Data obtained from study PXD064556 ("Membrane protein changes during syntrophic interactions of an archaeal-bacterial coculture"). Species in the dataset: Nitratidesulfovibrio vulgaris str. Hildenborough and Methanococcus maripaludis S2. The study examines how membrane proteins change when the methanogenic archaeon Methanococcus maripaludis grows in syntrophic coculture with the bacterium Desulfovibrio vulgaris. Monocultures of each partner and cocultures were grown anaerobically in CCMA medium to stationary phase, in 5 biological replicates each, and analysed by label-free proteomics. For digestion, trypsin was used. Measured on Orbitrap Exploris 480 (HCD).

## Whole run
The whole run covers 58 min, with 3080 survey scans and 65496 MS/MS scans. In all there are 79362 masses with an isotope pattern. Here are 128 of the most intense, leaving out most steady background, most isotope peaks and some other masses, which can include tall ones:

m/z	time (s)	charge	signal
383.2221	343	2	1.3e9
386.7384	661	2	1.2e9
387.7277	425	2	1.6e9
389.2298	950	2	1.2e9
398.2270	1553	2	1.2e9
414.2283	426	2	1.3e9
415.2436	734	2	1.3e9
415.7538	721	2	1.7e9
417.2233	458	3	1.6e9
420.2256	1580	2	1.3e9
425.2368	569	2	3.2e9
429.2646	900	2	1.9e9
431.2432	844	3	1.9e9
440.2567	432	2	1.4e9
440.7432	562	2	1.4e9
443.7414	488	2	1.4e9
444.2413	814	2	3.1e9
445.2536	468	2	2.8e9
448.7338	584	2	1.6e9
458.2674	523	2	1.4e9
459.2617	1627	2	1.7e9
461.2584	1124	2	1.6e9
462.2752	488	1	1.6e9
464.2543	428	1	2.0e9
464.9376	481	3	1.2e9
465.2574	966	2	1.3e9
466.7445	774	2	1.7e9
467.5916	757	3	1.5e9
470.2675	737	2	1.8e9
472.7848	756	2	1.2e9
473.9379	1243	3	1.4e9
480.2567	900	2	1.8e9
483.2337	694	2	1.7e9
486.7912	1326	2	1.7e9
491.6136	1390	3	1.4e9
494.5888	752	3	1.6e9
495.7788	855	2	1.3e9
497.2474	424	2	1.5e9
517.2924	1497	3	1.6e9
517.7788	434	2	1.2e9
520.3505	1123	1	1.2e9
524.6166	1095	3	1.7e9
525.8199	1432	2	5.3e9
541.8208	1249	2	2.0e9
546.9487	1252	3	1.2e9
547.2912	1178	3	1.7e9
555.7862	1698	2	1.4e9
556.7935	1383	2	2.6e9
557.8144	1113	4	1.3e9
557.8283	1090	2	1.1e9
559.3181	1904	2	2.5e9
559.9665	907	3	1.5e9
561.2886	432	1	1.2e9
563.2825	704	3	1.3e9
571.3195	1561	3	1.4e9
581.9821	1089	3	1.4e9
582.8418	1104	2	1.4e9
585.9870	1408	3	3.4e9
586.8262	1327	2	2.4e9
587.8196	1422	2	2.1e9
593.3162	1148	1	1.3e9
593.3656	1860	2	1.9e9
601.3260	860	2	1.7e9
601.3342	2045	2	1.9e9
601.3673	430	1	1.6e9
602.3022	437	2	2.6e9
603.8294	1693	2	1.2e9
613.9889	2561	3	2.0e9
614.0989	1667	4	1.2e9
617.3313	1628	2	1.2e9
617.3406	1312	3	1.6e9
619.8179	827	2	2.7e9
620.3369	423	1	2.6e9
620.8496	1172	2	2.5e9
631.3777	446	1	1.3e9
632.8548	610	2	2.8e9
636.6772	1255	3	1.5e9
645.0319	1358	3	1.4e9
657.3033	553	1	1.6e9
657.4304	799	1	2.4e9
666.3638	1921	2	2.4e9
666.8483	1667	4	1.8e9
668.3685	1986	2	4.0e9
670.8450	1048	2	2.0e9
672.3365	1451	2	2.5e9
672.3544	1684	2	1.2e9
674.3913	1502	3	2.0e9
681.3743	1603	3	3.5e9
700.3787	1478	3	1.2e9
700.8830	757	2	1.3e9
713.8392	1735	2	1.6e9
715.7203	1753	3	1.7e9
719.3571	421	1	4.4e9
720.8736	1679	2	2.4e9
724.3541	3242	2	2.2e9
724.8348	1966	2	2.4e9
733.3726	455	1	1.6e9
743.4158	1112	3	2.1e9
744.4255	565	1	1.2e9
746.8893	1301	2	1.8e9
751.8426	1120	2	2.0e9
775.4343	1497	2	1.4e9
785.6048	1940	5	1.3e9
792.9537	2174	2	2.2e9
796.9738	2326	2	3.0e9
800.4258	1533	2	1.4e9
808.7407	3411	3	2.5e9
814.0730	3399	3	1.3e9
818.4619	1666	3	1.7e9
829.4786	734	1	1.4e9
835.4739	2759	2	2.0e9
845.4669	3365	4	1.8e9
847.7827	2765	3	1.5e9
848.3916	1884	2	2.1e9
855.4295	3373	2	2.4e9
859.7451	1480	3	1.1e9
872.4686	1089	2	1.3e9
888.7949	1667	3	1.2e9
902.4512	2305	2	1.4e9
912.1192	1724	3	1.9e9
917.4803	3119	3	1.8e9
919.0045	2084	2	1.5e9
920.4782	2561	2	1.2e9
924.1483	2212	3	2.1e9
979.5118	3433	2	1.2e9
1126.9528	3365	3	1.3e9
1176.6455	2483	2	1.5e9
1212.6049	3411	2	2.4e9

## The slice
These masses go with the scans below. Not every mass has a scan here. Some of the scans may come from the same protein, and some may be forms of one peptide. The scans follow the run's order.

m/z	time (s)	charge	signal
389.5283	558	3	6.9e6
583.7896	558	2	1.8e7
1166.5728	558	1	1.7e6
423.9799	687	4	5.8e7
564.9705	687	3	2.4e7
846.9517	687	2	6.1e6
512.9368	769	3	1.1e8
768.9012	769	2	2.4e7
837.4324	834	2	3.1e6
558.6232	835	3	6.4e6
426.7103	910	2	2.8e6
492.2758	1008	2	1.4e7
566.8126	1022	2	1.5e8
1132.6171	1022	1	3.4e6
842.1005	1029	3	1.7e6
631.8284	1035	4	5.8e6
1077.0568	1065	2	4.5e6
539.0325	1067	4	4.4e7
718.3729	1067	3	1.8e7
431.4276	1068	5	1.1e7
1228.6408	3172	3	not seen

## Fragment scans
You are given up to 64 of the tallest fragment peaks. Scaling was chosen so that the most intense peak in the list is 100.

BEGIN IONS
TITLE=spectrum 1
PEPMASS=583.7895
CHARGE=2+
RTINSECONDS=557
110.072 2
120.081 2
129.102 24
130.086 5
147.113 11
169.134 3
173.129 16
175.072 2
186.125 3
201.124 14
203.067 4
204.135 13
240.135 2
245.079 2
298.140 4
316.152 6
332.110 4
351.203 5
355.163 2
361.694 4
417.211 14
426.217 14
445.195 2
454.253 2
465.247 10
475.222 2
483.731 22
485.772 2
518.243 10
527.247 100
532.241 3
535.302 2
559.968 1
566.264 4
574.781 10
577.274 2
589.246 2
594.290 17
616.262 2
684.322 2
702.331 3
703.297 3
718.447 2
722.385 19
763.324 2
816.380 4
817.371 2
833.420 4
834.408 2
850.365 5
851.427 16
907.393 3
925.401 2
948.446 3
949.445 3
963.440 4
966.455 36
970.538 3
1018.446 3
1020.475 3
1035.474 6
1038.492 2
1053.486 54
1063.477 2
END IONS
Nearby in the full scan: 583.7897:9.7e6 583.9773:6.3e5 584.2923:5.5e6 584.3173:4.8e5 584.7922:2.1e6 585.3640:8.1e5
Fragment assignments: y1 +K 147.113 | y2 +G 204.135 | y3 +F 351.203 | y4 +N 465.247 | y5 +E 594.290 | y6 +K 722.385 | y6^2+ 361.694 | y7 +E 851.427 | y7^2+ 426.217 | y8 +D 966.455 | y8^2+ 483.731 | y9 +S 1053.486 | y9^2+ 527.247 | b2 +IS 201.124 | b3 +D 316.152 | b4 +E 445.195 | b6 +KE 702.331 | b7 +N 816.380 | b8 +F 963.440 | b9 +G 1020.475 | y1-H2O 129.102 | y1-NH3 130.086 | y2-H2O 186.125 | y7-H2O 833.420 | y7-NH3 834.408 | y7-H2O^2+ 417.211 | y8-H2O 948.446 | y8-NH3^2+ 475.222 | y9-H2O 1035.474 | y9-H2O^2+ 518.243 | b3-H2O 298.140 | b6-H2O 684.322 | a2 173.129 | prec-H2O^2+ 574.781 | internal-SD-CO 175.072 | internal-SD 203.067 | internal-DE 245.079 | internal-SDE 332.110 | Imm-F 120.081 | y8-H2O isotope 949.445
ID: ISDEKENFGK
Est. probability: 0.99

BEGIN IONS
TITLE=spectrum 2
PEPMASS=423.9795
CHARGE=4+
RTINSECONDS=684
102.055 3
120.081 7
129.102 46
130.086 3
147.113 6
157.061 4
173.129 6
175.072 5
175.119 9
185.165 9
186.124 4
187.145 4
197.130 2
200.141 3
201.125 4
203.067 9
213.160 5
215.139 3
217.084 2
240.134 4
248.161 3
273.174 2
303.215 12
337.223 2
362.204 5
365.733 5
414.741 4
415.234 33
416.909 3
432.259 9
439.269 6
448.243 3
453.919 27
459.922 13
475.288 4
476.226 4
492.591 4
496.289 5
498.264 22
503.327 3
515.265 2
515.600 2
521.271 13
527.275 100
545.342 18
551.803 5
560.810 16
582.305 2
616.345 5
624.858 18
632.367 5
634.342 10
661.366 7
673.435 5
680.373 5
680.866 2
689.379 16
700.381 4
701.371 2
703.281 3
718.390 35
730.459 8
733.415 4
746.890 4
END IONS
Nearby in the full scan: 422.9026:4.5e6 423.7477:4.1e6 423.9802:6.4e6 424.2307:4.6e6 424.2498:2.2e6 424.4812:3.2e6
Against scan 1, the neutral mass is about 526.32 Da heavier. The peaks in common include that scan's b2. Moved by the same mass, divided by the ion's charge: that scan's y1 to 673.435 (y5 here), y2 to 730.459 (y6 here), y6^2+ to 624.858 (y10^2+ here), y7^2+ to 689.379 (y11^2+ here), y8^2+ to 746.890 (y12^2+ here).
Fragment assignments: y1 +R 175.119 | y2 +K 303.215 | y3 +E 432.259 | y4 +L 545.342 | y4^2+ 273.174 | y5 +K 673.435 | y5^2+ 337.223 | y6 +G 730.459 | y6^2+ 365.733 | y7^2+ +F 439.269 | y8^2+ +N 496.289 | y9^2+ +E 560.810 | y10^2+ +K 624.858 | y10^3+ 416.909 | y11^2+ +E 689.379 | y11^3+ 459.922 | y12^2+ +D 746.890 | y12^3+ 498.264 | y13^3+ +S 527.275 | b2 +IS 201.125 | y3-NH3 415.234 | y9-H2O^2+ 551.803 | y10-NH3^2+ 616.345 | y11-H2O^2+ 680.373 | y11-NH3^2+ 680.866 | a2 173.129 | internal-SD-CO 175.072 | internal-GK 186.124 | internal-SD 203.067 | Imm-E 102.055 | Imm-F 120.081
ID: ISDEKENFGKLEKR
Est. probability: 0.99

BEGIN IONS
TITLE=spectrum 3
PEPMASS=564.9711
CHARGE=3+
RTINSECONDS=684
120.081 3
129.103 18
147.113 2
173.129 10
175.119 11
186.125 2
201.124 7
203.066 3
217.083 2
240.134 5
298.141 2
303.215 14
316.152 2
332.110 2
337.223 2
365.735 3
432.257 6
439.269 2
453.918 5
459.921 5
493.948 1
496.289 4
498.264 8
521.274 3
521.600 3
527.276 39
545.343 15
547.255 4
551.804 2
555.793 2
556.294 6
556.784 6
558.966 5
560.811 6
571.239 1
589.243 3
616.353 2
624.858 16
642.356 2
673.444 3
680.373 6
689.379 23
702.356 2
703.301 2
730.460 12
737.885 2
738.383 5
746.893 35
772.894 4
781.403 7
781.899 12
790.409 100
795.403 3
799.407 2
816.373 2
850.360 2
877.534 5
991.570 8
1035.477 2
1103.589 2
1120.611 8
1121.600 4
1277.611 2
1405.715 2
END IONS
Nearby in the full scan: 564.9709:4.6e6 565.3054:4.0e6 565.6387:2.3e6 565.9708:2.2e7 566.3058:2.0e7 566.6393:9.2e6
The same neutral mass as scan 2, at another charge and at about the same time. The peaks in common include that scan's y8^2+, y9^2+, y10^2+, y11^2+, y11^3+, y12^2+, y12^3+ and y13^3+.
Fragment assignments: y1 +R 175.119 | y2 +K 303.215 | y3 +E 432.257 | y4 +L 545.343 | y5 +K 673.444 | y5^2+ 337.223 | y6 +G 730.460 | y6^2+ 365.735 | y7 +F 877.534 | y7^2+ 439.269 | y8 +N 991.570 | y8^2+ 496.289 | y9 +E 1120.611 | y9^2+ 560.811 | y10^2+ +K 624.858 | y11^2+ +E 689.379 | y11^3+ 459.921 | y12^2+ +D 746.893 | y12^3+ 498.264 | y13^2+ +S 790.409 | y13^3+ 527.276 | b2 +IS 201.124 | b3 +D 316.152 | b7 816.373 | y9-NH3 1103.589 | y9-H2O^2+ 551.804 | y11-H2O^2+ 680.373 | y12-H2O^2+ 737.885 | y12-NH3^2+ 738.383 | y13-H2O^2+ 781.403 | y13-NH3^2+ 781.899 | b3-H2O 298.141 | a2 173.129 | prec-H2O^3+ 558.966 | internal-GK 186.125 | internal-SD 203.066 | internal-SDE 332.110 | Imm-F 120.081
ID: ISDEKENFGKLEKR
Est. probability: 0.99

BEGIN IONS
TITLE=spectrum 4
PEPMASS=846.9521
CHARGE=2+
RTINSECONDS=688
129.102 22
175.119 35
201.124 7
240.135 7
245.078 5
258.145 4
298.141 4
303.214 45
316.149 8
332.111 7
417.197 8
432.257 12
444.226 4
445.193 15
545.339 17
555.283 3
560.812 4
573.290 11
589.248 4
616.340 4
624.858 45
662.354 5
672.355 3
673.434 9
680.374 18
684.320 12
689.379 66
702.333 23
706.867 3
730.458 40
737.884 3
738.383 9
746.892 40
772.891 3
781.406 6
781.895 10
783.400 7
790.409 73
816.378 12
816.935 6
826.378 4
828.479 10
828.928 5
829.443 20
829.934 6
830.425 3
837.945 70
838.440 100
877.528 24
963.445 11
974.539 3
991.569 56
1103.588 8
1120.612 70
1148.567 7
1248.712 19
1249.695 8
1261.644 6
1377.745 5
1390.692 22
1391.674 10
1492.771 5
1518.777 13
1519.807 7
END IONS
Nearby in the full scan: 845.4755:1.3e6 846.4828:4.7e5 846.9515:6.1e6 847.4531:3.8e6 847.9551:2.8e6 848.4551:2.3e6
The same neutral mass as scan 2, at another charge and at about the same time. Recurring here: scan 2's y3, y4, y5, y6, y9^2+, y10^2+, y11^2+ and y12^2+.
Fragment assignments: y1 +R 175.119 | y2 +K 303.214 | y3 +E 432.257 | y4 +L 545.339 | y5 +K 673.434 | y6 +G 730.458 | y7 +F 877.528 | y8 +N 991.569 | y9 +E 1120.612 | y9^2+ 560.812 | y10 +K 1248.712 | y10^2+ 624.858 | y11 +E 1377.745 | y11^2+ 689.379 | y12 +D 1492.771 | y12^2+ 746.892 | y13^2+ +S 790.409 | b2 +IS 201.124 | b3 +D 316.149 | b4 +E 445.193 | b5 +K 573.290 | b6 +E 702.333 | b7 +N 816.378 | b8 +F 963.445 | b10 +GK 1148.567 | b11 +L 1261.644 | b12 +E 1390.692 | b13 +K 1518.777 | y8-NH3 974.539 | y9-NH3 1103.588 | y10-NH3^2+ 616.340 | y11-H2O^2+ 680.374 | y12-H2O^2+ 737.884 | y12-NH3^2+ 738.383 | y13-H2O^2+ 781.406 | y13-NH3^2+ 781.895 | b3-H2O 298.141 | b5-H2O 555.283 | b6-H2O 684.320 | a4 417.197 | prec-H2O^2+ 837.945 | prec-NH3^2+ 838.440 | internal-EK-H2O 240.135 | internal-DE 245.078 | internal-EK 258.145 | internal-SDE 332.111
ID: ISDEKENFGKLEKR
Est. probability: 0.99

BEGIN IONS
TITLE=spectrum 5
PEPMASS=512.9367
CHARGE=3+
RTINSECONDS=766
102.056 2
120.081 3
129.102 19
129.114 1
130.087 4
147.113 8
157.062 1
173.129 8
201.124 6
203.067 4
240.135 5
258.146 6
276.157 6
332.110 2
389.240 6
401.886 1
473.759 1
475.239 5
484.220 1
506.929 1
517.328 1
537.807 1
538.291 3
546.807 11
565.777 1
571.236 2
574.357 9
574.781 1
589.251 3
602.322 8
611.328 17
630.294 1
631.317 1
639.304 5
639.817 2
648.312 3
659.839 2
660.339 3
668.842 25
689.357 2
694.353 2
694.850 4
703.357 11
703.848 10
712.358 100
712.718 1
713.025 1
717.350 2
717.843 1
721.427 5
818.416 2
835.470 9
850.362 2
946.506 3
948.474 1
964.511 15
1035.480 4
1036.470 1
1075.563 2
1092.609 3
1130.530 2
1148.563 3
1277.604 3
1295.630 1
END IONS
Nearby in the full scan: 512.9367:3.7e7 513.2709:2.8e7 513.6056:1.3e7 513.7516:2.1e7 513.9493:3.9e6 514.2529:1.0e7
Relative to scan 2, this peptide measures about 156.10 Da lighter. Shared peaks include scan 2's b2. Moved by the same mass, divided by the ion's charge: scan 2's y2 to 147.113 (y1 here), y3 to 276.157 (y2 here), y4 to 389.240 (y3 here), y6 to 574.357 (y5 here), y10^2+ to 546.807 (y9^2+ here).
Fragment assignments: y1 +K 147.113 | y2 +E 276.157 | y3 +L 389.240 | y5 +GK 574.357 | y6 +F 721.427 | y7 +N 835.470 | y8 +E 964.511 | y9 +K 1092.609 | y9^2+ 546.807 | y10^2+ +E 611.328 | y11^2+ +D 668.842 | y12^2+ +S 712.358 | y12^3+ 475.239 | b2 +IS 201.124 | b10 1148.563 | b10^2+ 574.781 | y1-H2O 129.102 | y1-NH3 130.087 | y2-H2O 258.146 | y8-H2O 946.506 | y8-H2O^2+ 473.759 | y9-H2O^2+ 537.807 | y9-NH3^2+ 538.291 | y10-H2O^2+ 602.322 | y11-H2O^2+ 659.839 | y12-H2O^2+ 703.357 | y12-NH3^2+ 703.848 | b10-H2O^2+ 565.777 | a2 173.129 | prec-H2O^3+ 506.929 | internal-SD 203.067 | internal-SDE 332.110 | Imm-E 102.056 | Imm-F 120.081 | y11-H2O^2+ isotope 660.339
ID: ISDEKENFGKLEK
Est. probability: 0.99

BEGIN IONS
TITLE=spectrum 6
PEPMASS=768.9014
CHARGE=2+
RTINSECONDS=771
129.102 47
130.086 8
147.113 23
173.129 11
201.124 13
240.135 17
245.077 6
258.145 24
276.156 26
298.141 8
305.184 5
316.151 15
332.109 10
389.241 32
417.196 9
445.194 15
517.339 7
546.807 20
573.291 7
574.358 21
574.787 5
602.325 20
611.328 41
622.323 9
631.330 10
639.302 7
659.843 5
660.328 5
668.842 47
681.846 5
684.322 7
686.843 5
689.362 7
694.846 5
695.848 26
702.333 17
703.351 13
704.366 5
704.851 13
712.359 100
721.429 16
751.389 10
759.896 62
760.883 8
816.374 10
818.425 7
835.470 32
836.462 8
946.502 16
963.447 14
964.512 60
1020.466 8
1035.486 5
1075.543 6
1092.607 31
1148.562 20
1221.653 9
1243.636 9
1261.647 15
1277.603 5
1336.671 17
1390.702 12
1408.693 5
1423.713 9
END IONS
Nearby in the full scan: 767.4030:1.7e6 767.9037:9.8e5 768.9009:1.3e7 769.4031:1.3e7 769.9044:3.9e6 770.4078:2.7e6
Same neutral mass as scan 5, in a different charge state and at about the same time. Shared peaks include that scan's y6, y7, y8, y9, y9^2+, y10^2+, y11^2+ and y12^2+.
Fragment assignments: y1 +K 147.113 | y2 +E 276.156 | y3 +L 389.241 | y4 +K 517.339 | y5 +G 574.358 | y6 +F 721.429 | y7 +N 835.470 | y8 +E 964.512 | y9 +K 1092.607 | y9^2+ 546.807 | y10 +E 1221.653 | y10^2+ 611.328 | y11 +D 1336.671 | y11^2+ 668.842 | y12 +S 1423.713 | y12^2+ 712.359 | b2 +IS 201.124 | b3 +D 316.151 | b4 +E 445.194 | b5 +K 573.291 | b6 +E 702.333 | b7 +N 816.374 | b8 +F 963.447 | b9 +G 1020.466 | b10 +K 1148.562 | b10^2+ 574.787 | b11 +L 1261.647 | b11^2+ 631.330 | b12 +E 1390.702 | b12^2+ 695.848 | y1-H2O 129.102 | y1-NH3 130.086 | y2-H2O 258.145 | y8-H2O 946.502 | y10-H2O^2+ 602.325 | y11-H2O^2+ 659.843 | y11-NH3^2+ 660.328 | y12-H2O^2+ 703.351 | b3-H2O 298.141 | b6-H2O 684.322 | b11-H2O 1243.636 | b11-H2O^2+ 622.323 | b12-H2O^2+ 686.843 | a2 173.129 | a4 417.196 | prec-H2O^2+ 759.896 | internal-DE 245.077 | internal-SDE 332.109
ID: ISDEKENFGKLEK
Est. probability: 0.99

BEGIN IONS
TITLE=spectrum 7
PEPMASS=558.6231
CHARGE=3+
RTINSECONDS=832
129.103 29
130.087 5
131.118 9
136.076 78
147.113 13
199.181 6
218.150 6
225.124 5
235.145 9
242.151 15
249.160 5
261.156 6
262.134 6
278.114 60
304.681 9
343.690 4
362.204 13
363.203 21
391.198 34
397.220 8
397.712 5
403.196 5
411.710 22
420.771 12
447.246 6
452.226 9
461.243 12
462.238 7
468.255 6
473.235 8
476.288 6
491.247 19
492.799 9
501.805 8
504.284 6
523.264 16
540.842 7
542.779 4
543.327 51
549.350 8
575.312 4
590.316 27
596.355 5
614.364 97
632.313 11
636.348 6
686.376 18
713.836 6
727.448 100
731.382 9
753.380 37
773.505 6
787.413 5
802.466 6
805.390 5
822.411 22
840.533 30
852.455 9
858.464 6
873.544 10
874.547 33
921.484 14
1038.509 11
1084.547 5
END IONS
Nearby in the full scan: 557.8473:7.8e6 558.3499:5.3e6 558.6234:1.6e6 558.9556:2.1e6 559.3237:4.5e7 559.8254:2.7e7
Fragment assignments: y1 +K 147.113 | y2 +N 261.156 | y3 +T 362.204 | y4 +E 491.247 | y5 +V 590.316 | y6 +Y 753.380 | y7 +V 852.455 | y9 +GE 1038.509 | b4 452.226 | b5 +A 523.264 | b5^2+ 262.134 | b6 +I 636.348 | b8 +GE 822.411 | b8^2+ 411.710 | b9 +V 921.484 | b9^2+ 461.243 | b10 +Y 1084.547 | b10^2+ 542.779 | y1-H2O 129.103 | y1-NH3 130.087 | y4-H2O 473.235 | b8-NH3 805.390 | b8-NH3^2+ 403.196 | internal-AIG 242.151 | Imm-Y 136.076
ID: KADHAIGEVYVETNK
Est. probability: 0.99

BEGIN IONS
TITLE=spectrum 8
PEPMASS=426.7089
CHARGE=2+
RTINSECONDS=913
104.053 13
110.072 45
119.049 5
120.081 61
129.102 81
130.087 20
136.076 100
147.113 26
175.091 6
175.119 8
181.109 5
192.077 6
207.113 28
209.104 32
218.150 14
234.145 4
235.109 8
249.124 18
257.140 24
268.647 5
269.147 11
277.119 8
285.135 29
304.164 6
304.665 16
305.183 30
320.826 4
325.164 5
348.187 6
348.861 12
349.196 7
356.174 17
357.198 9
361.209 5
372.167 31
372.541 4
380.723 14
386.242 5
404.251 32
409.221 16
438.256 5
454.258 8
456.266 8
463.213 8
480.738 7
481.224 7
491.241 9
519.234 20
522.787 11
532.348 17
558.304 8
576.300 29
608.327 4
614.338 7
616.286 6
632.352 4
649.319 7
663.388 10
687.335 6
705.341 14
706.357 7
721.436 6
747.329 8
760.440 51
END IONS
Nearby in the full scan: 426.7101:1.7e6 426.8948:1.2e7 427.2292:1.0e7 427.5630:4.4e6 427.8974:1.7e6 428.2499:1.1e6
Fragment assignments: y1 +K 147.113 | y2 +S 234.145 | y3 +N 348.187 | y4 +D 463.213 | y5 +L 576.300 | y6 +E 705.341 | b2 +FE 277.119 | y1-H2O 129.102 | y1-NH3 130.087 | y6-H2O 687.335 | a2 249.124 | Imm-F 120.081
ID: FELDNSK
Est. probability: 0.99
Likely interfering peptide: YAHFPMKVSAK (3+), giving y2 218.150 | b2 235.109 | y3 305.183 | b3 372.167 | y4 404.251 | b4 519.234 | y5 532.348 | b5 616.286 | y6 663.388 | b6 747.329 | y7 760.440

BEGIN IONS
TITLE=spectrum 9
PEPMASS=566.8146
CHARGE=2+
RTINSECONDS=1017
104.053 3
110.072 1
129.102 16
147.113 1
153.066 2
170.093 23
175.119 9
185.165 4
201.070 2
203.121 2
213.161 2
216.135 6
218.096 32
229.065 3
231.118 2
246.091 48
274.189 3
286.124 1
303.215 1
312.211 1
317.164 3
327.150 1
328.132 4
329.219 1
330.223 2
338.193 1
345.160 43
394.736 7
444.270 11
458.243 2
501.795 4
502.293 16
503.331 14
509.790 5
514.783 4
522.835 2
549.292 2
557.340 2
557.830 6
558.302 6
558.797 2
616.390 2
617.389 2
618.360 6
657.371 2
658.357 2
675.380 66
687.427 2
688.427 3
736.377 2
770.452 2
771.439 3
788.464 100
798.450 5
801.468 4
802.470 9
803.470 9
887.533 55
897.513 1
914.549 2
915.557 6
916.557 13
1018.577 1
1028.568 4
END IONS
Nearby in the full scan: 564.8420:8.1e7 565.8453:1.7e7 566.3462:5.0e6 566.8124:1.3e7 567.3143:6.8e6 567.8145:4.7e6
Fragment assignments: y1 +R 175.119 | y2 +K 303.215 | y4 +SL 503.331 | y5 +D 618.360 | y6 +G 675.380 | y6^2+ 338.193 | y7 +I 788.464 | y7^2+ 394.736 | y8 +V 887.533 | y8^2+ 444.270 | y9 +M 1018.577 | y9^2+ 509.790 | b2 +NM 246.091 | b3 +V 345.160 | b4 +I 458.243 | y6-H2O 657.371 | y6-NH3 658.357 | y7-H2O 770.452 | y7-NH3 771.439 | b2-NH3 229.065 | b3-H2O 327.150 | b3-NH3 328.132 | a2 218.096 | a3 317.164 | prec-NH3^2+ 558.302 | internal-VI-CO 185.165 | internal-MV-CO 203.121 | internal-VI 213.161 | internal-MV 231.118 | internal-SLK 329.219 | Imm-M 104.053
ID: NMVIGDSLKR
Est. probability: 0.99

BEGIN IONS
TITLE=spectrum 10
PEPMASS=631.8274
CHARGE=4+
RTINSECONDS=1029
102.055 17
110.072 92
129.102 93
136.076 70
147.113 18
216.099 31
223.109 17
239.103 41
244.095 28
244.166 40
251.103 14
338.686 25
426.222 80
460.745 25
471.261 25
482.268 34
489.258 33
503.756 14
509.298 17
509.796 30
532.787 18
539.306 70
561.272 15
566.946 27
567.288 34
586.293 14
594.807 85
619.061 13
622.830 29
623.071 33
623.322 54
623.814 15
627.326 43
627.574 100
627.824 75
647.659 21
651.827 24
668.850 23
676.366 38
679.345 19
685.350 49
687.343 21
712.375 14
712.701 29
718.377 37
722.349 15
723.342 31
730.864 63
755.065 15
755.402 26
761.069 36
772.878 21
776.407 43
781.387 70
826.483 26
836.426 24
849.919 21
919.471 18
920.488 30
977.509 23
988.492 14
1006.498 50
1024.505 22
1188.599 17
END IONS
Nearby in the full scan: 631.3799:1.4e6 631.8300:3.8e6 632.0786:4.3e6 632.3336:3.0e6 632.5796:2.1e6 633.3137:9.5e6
Fragment assignments: y4 426.222 | y5 +I 539.306 | y6 +H 676.366 | y6^2+ 338.686 | y8 +PF 920.488 | y8^2+ 460.745 | y9 +G 977.509 | y9^2+ 489.258 | y11 +PN 1188.599 | y11^2+ 594.807 | y12^2+ +N 651.827 | y13^2+ +A 687.343 | y14^2+ +S 730.864 | y15^2+ +T 781.387 | y16^2+ +H 849.919 | y16^3+ 566.946 | y18^3+ +LE 647.659 | y19^3+ +I 685.350 | y20^3+ +V 718.377 | y21^3+ +K 761.069 | b2 +NE 244.095 | b4 +KV 471.261 | b8^2+ 482.268 | b9^2+ +T 532.787 | b12^2+ +SAN 668.850 | y11-NH3^2+ 586.293 | y14-NH3^2+ 722.349 | y15-NH3^2+ 772.878 | a2 216.099 | prec-H2O^4+ 627.326 | prec-NH3^4+ 627.574 | Imm-E 102.055 | Imm-H 110.072 | prec-NH3^4+ isotope 627.824
ID: NEKVILEHTSANPNGPFHIGHGR
Est. probability: 0.99

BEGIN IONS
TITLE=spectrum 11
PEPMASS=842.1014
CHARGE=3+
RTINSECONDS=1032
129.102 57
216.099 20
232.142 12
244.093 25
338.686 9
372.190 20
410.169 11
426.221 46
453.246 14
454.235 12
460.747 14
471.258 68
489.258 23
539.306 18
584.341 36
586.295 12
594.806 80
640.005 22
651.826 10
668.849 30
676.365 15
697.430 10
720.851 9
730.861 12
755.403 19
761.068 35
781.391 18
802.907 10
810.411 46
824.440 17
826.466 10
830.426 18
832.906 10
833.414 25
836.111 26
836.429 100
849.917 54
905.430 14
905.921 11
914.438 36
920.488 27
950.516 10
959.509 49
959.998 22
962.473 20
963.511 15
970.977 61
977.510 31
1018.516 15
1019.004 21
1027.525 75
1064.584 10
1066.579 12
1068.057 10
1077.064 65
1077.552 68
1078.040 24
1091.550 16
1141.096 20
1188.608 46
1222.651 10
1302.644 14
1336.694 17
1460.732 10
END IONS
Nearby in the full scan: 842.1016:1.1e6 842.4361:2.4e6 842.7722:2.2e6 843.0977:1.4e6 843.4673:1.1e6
Same neutral mass as scan 10, at another charge and at about the same time. Recurring here: that scan's y9^2+, y11, y11^2+, y12^2+, y14^2+, y15^2+, y16^2+ and y21^3+.
Fragment assignments: y2 +GR 232.142 | y4 +GH 426.221 | y5 +I 539.306 | y6 +H 676.365 | y6^2+ 338.686 | y8 +PF 920.488 | y8^2+ 460.747 | y9 +G 977.510 | y9^2+ 489.258 | y10 +N 1091.550 | y11 +P 1188.608 | y11^2+ 594.806 | y12 +N 1302.644 | y12^2+ 651.826 | y14 +SA 1460.732 | y14^2+ 730.861 | y15^2+ +T 781.391 | y16^2+ +H 849.917 | y17^2+ +E 914.438 | y18^2+ +L 970.977 | y19^2+ +I 1027.525 | y20^2+ +V 1077.064 | y21^2+ +K 1141.096 | y21^3+ 761.068 | b2 +NE 244.093 | b3 +K 372.190 | b4 +V 471.258 | b5 +I 584.341 | b6 +L 697.430 | b7 +E 826.466 | b9 +HT 1064.584 | b11 +SA 1222.651 | b12 +N 1336.694 | b12^2+ 668.849 | b15^2+ +PNG 802.907 | y11-NH3^2+ 586.295 | y17-H2O^2+ 905.430 | y17-NH3^2+ 905.921 | y18-NH3^2+ 962.473 | y19-H2O^2+ 1018.516 | y19-NH3^2+ 1019.004 | y20-H2O^2+ 1068.057 | b4-H2O 453.246 | b4-NH3 454.235 | a2 216.099 | prec-NH3^3+ 836.429
ID: NEKVILEHTSANPNGPFHIGHGR
Est. probability: 0.99

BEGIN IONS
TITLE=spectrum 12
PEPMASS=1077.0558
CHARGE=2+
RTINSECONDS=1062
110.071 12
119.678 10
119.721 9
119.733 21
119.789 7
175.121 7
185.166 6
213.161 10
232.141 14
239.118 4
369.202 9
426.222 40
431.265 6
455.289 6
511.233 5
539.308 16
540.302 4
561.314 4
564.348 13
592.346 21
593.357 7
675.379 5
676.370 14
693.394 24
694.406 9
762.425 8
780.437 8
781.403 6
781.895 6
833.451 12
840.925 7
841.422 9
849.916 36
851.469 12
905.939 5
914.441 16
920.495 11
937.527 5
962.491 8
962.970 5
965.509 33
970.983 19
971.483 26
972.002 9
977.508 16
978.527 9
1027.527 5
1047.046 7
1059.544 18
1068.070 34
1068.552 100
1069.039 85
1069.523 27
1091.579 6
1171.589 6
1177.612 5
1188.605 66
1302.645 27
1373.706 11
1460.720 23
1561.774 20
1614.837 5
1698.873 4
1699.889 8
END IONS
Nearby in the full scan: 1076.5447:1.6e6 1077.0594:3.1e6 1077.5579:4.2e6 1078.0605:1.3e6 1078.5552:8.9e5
Relative to scan 10, the neutral mass is about 371.18 Da lighter. Recurring here: that scan's y4, y5, y6, y8, y9, y11, y15^2+ and y16^2+.
Fragment assignments: y1 +R 175.121 | y2 +G 232.141 | y3 +H 369.202 | y4 +G 426.222 | y5 +I 539.308 | y6 +H 676.370 | y8 +PF 920.495 | y9 +G 977.508 | y11 +PN 1188.605 | y12 +N 1302.645 | y13 +A 1373.706 | y14 +S 1460.720 | y15 +T 1561.774 | y15^2+ 781.403 | y16^2+ +H 849.916 | y17^2+ +E 914.441 | y18^2+ +L 970.983 | y19^2+ +I 1027.527 | b2 +VI 213.161 | b4 +LE 455.289 | b5 +H 592.346 | b6 +T 693.394 | b7 +S 780.437 | b8 +A 851.469 | b9 +N 965.509 | b15 1614.837 | y11-NH3 1171.589 | y16-H2O^2+ 840.925 | y17-NH3^2+ 905.939 | b6-H2O 675.379 | b7-H2O 762.425 | b8-H2O 833.451 | a2 185.166 | prec-H2O^2+ 1068.070 | prec-NH3^2+ 1068.552 | Imm-H 110.071 | y16-H2O^2+ isotope 841.422 | y18^2+ isotope 971.483
ID: VILEHTSANPNGPFHIGHGR
Est. probability: 0.99

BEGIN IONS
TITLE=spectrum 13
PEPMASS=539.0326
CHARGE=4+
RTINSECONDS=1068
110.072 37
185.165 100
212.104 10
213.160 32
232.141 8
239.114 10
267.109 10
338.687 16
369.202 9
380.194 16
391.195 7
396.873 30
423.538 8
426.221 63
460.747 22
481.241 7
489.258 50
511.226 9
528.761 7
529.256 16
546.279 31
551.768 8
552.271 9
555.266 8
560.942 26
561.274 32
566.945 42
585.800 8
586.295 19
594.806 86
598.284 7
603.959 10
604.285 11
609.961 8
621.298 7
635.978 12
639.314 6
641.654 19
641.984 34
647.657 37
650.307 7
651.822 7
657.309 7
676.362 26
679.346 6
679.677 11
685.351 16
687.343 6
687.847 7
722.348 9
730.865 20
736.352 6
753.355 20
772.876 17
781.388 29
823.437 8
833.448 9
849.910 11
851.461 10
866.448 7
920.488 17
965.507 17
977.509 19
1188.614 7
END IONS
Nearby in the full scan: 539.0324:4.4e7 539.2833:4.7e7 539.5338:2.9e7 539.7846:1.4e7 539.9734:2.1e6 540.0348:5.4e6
Same neutral mass as scan 12, at another charge and at about the same time. Recurring here: that scan's y3, y4, y6, y8, y9, y11, y15^2+ and y16^2+.
Fragment assignments: y2 +GR 232.141 | y3 +H 369.202 | y4 +G 426.221 | y6 +HI 676.362 | y6^2+ 338.687 | y7 +F 823.437 | y8 +P 920.488 | y8^2+ 460.747 | y9 +G 977.509 | y9^2+ 489.258 | y10^2+ +N 546.279 | y11 +P 1188.614 | y11^2+ 594.806 | y11^3+ 396.873 | y12^2+ +N 651.822 | y13^2+ +A 687.343 | y14^2+ +S 730.865 | y15^2+ +T 781.388 | y16^2+ +H 849.910 | y16^3+ 566.945 | y17^3+ +E 609.961 | y18^3+ +L 647.657 | y19^3+ +I 685.351 | b2 +VI 213.160 | b8 851.461 | b9 +N 965.507 | y11-NH3^2+ 586.295 | y14-NH3^2+ 722.348 | y15-NH3^2+ 772.876 | b8-H2O 833.448 | a2 185.165 | internal-NP 212.104 | internal-HT 239.114 | internal-EH 267.109 | internal-LEH 380.194 | internal-LEHT 481.241 | internal-PNGPFH 650.307 | Imm-H 110.072 | y13^2+ isotope 687.847
ID: VILEHTSANPNGPFHIGHGR
Est. probability: 0.99

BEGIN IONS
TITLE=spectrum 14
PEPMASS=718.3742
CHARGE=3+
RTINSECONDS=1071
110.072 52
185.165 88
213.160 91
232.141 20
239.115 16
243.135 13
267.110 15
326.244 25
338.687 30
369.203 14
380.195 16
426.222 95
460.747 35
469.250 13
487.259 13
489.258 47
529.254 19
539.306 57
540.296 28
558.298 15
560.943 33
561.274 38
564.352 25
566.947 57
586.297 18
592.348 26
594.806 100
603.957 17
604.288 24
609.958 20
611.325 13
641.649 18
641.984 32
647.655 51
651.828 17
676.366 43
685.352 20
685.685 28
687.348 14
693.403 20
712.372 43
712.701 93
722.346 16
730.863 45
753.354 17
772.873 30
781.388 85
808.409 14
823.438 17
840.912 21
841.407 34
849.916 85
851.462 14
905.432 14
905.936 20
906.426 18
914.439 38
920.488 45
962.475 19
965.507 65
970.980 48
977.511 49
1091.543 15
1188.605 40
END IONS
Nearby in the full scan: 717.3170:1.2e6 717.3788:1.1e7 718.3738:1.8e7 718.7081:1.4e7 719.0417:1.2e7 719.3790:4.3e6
Same neutral mass as scan 13, at another charge and at about the same time. Recurring here: that scan's y12^2+, y13^2+, y14^2+, y15^2+, y16^2+, y17^3+, y18^3+ and y19^3+.
Fragment assignments: y2 +GR 232.141 | y3 +H 369.203 | y4 +G 426.222 | y5 +I 539.306 | y6 +H 676.366 | y6^2+ 338.687 | y7 +F 823.438 | y8 +P 920.488 | y8^2+ 460.747 | y9 +G 977.511 | y9^2+ 489.258 | y10 +N 1091.543 | y11 +P 1188.605 | y11^2+ 594.806 | y12^2+ +N 651.828 | y13^2+ +A 687.348 | y14^2+ +S 730.863 | y15^2+ +T 781.388 | y16^2+ +H 849.916 | y17^2+ +E 914.439 | y17^3+ 609.958 | y18^2+ +L 970.980 | y18^3+ 647.655 | y19^3+ +I 685.352 | b2 +VI 213.160 | b3 +L 326.244 | b5 +EH 592.348 | b8 +TSA 851.462 | b9 +N 965.507 | y11-NH3^2+ 586.297 | y14-NH3^2+ 722.346 | y15-NH3^2+ 772.873 | y16-H2O^2+ 840.912 | y16-NH3^2+ 841.407 | y17-H2O^2+ 905.432 | y18-NH3^2+ 962.475 | a2 185.165 | a5 564.352 | prec-H2O^3+ 712.372 | prec-NH3^3+ 712.701 | internal-HT 239.115 | internal-LE 243.135 | internal-EH 267.110 | internal-LEH 380.195 | Imm-H 110.072 | y19^3+ isotope 685.685 | y17-H2O^2+ isotope 905.936
ID: VILEHTSANPNGPFHIGHGR
Est. probability: 0.99

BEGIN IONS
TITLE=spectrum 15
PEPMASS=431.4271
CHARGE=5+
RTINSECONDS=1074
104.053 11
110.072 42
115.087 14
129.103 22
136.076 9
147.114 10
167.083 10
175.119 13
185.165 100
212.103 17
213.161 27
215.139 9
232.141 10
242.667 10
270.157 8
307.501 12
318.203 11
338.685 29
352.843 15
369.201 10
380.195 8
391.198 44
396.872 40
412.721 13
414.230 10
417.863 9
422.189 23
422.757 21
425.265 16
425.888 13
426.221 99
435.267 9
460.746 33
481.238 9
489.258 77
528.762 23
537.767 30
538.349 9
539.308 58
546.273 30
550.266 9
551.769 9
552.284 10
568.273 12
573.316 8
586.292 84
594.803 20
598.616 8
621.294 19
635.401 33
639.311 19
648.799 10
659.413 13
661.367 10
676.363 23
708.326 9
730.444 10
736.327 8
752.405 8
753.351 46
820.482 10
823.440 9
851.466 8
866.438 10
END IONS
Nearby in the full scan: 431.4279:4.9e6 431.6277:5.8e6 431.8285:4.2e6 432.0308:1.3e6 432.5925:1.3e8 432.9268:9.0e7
The same neutral mass as scan 14, at another charge and at about the same time. Recurring here: scan 14's y4, y5, y6, y6^2+, y7, y8^2+, y9^2+ and y11^2+.
Fragment assignments: y1 +R 175.119 | y2 +G 232.141 | y3 +H 369.201 | y4 +G 426.221 | y5 +I 539.308 | y5^2+ 270.157 | y6 +H 676.363 | y6^2+ 338.685 | y7 +F 823.440 | y8^2+ +P 460.746 | y8^3+ 307.501 | y9^2+ +G 489.258 | y10^2+ +N 546.273 | y11^2+ +P 594.803 | y11^3+ 396.872 | b2 +VI 213.161 | b8 851.466 | y10-NH3^2+ 537.767 | y11-NH3^2+ 586.292 | a2 185.165 | internal-NP 212.103 | internal-LEH 380.195 | internal-LEHT 481.238 | Imm-H 110.072
ID: VILEHTSANPNGPFHIGHGR
Est. probability: 0.99

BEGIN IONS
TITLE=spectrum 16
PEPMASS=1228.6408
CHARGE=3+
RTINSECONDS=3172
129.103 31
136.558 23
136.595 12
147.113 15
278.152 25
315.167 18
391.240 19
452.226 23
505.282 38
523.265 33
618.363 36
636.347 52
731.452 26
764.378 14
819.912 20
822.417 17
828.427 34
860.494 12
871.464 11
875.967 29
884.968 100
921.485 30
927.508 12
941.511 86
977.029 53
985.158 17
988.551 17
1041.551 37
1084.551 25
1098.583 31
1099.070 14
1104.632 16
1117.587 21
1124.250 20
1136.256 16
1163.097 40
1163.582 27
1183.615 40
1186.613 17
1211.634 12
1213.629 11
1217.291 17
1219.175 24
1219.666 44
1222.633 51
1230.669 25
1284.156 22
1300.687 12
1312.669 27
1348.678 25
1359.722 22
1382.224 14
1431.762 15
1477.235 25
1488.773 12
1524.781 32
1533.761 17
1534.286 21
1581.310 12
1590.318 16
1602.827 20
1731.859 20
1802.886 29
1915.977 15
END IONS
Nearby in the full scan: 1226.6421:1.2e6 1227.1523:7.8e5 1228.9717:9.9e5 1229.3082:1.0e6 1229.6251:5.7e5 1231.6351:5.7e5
Relative to scan 7, the neutral mass is about 2010.05 Da heavier. Recurring here: scan 7's b4, b5, b6, b8, b9, b10 and y1.
Fragment assignments: y1 +K 147.113 | y2 +M 278.152 | y3 +L 391.240 | y4 +N 505.282 | y5 +L 618.363 | y6 +I 731.452 | y7 +E 860.494 | y8 +Q 988.551 | y9 +E 1117.587 | y10 +L 1230.669 | y11 +E 1359.722 | y12 +E 1488.773 | y13 +N 1602.827 | y14 +E 1731.859 | y15 +A 1802.886 | y16 +L 1915.977 | y20^2+ 1186.613 | y22^2+ +VE 1300.687 | y23^2+ +Y 1382.224 | y24^2+ +V 1431.762 | y26^2+ +GE 1524.781 | y27^2+ +I 1581.310 | b3 +KAD 315.167 | b4 +H 452.226 | b5 +A 523.265 | b6 +I 636.347 | b8 +GE 822.417 | b9 +V 921.485 | b10 +Y 1084.551 | b11 +V 1183.615 | b12 +E 1312.669 | b14^2+ +TN 764.378 | b15^2+ +K 828.427 | b16^2+ +L 884.968 | b17^2+ +L 941.511 | b18^2+ +A 977.029 | b19^2+ +E 1041.551 | b20^2+ +N 1098.583 | b21^2+ +E 1163.097 | b23^2+ +EL 1284.156 | b24^2+ +E 1348.678 | b26^2+ +QE 1477.235 | b27^2+ +I 1533.761 | b28^2+ +L 1590.318 | y1-H2O 129.103 | b15-NH3^2+ 819.912 | b16-H2O^2+ 875.967 | prec-H2O^3+ 1222.633
ID: KADHAIGEVYVETNKLLAENEELEQEILNLMK
Est. probability: 0.99

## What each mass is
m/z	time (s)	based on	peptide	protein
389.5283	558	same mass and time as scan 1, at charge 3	ISDEKENFGK	argS
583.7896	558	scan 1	ISDEKENFGK	argS
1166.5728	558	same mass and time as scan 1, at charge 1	ISDEKENFGK	argS
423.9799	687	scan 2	ISDEKENFGKLEKR	argS
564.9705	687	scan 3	ISDEKENFGKLEKR	argS
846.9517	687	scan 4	ISDEKENFGKLEKR	argS
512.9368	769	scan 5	ISDEKENFGKLEK	argS
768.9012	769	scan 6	ISDEKENFGKLEK	argS
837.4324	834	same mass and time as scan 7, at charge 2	KADHAIGEVYVETNK	argS
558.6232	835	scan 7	KADHAIGEVYVETNK	argS
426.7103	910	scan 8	FELDNSK	argS
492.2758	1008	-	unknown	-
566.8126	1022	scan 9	NMVIGDSLKR	argS
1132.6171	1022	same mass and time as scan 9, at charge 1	NMVIGDSLKR	argS
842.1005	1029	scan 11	NEKVILEHTSANPNGPFHIGHGR	argS
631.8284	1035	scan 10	NEKVILEHTSANPNGPFHIGHGR	argS
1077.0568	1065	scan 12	VILEHTSANPNGPFHIGHGR	argS
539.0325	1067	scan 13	VILEHTSANPNGPFHIGHGR	argS
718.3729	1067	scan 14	VILEHTSANPNGPFHIGHGR	argS
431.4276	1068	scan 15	VILEHTSANPNGPFHIGHGR	argS
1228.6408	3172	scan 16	KADHAIGEVYVETNKLLAENEELEQEILNLMK	argS

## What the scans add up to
- Scans 1, 2, 3, 4, 5, 6, 7, 8, 9, 10, 11, 12, 13, 14, 15 and 16: 9 peptides of Arginine--tRNA ligase (argS, Q6LYG5). These scans cover residues 97-143 and 175-213 of its 566 residues.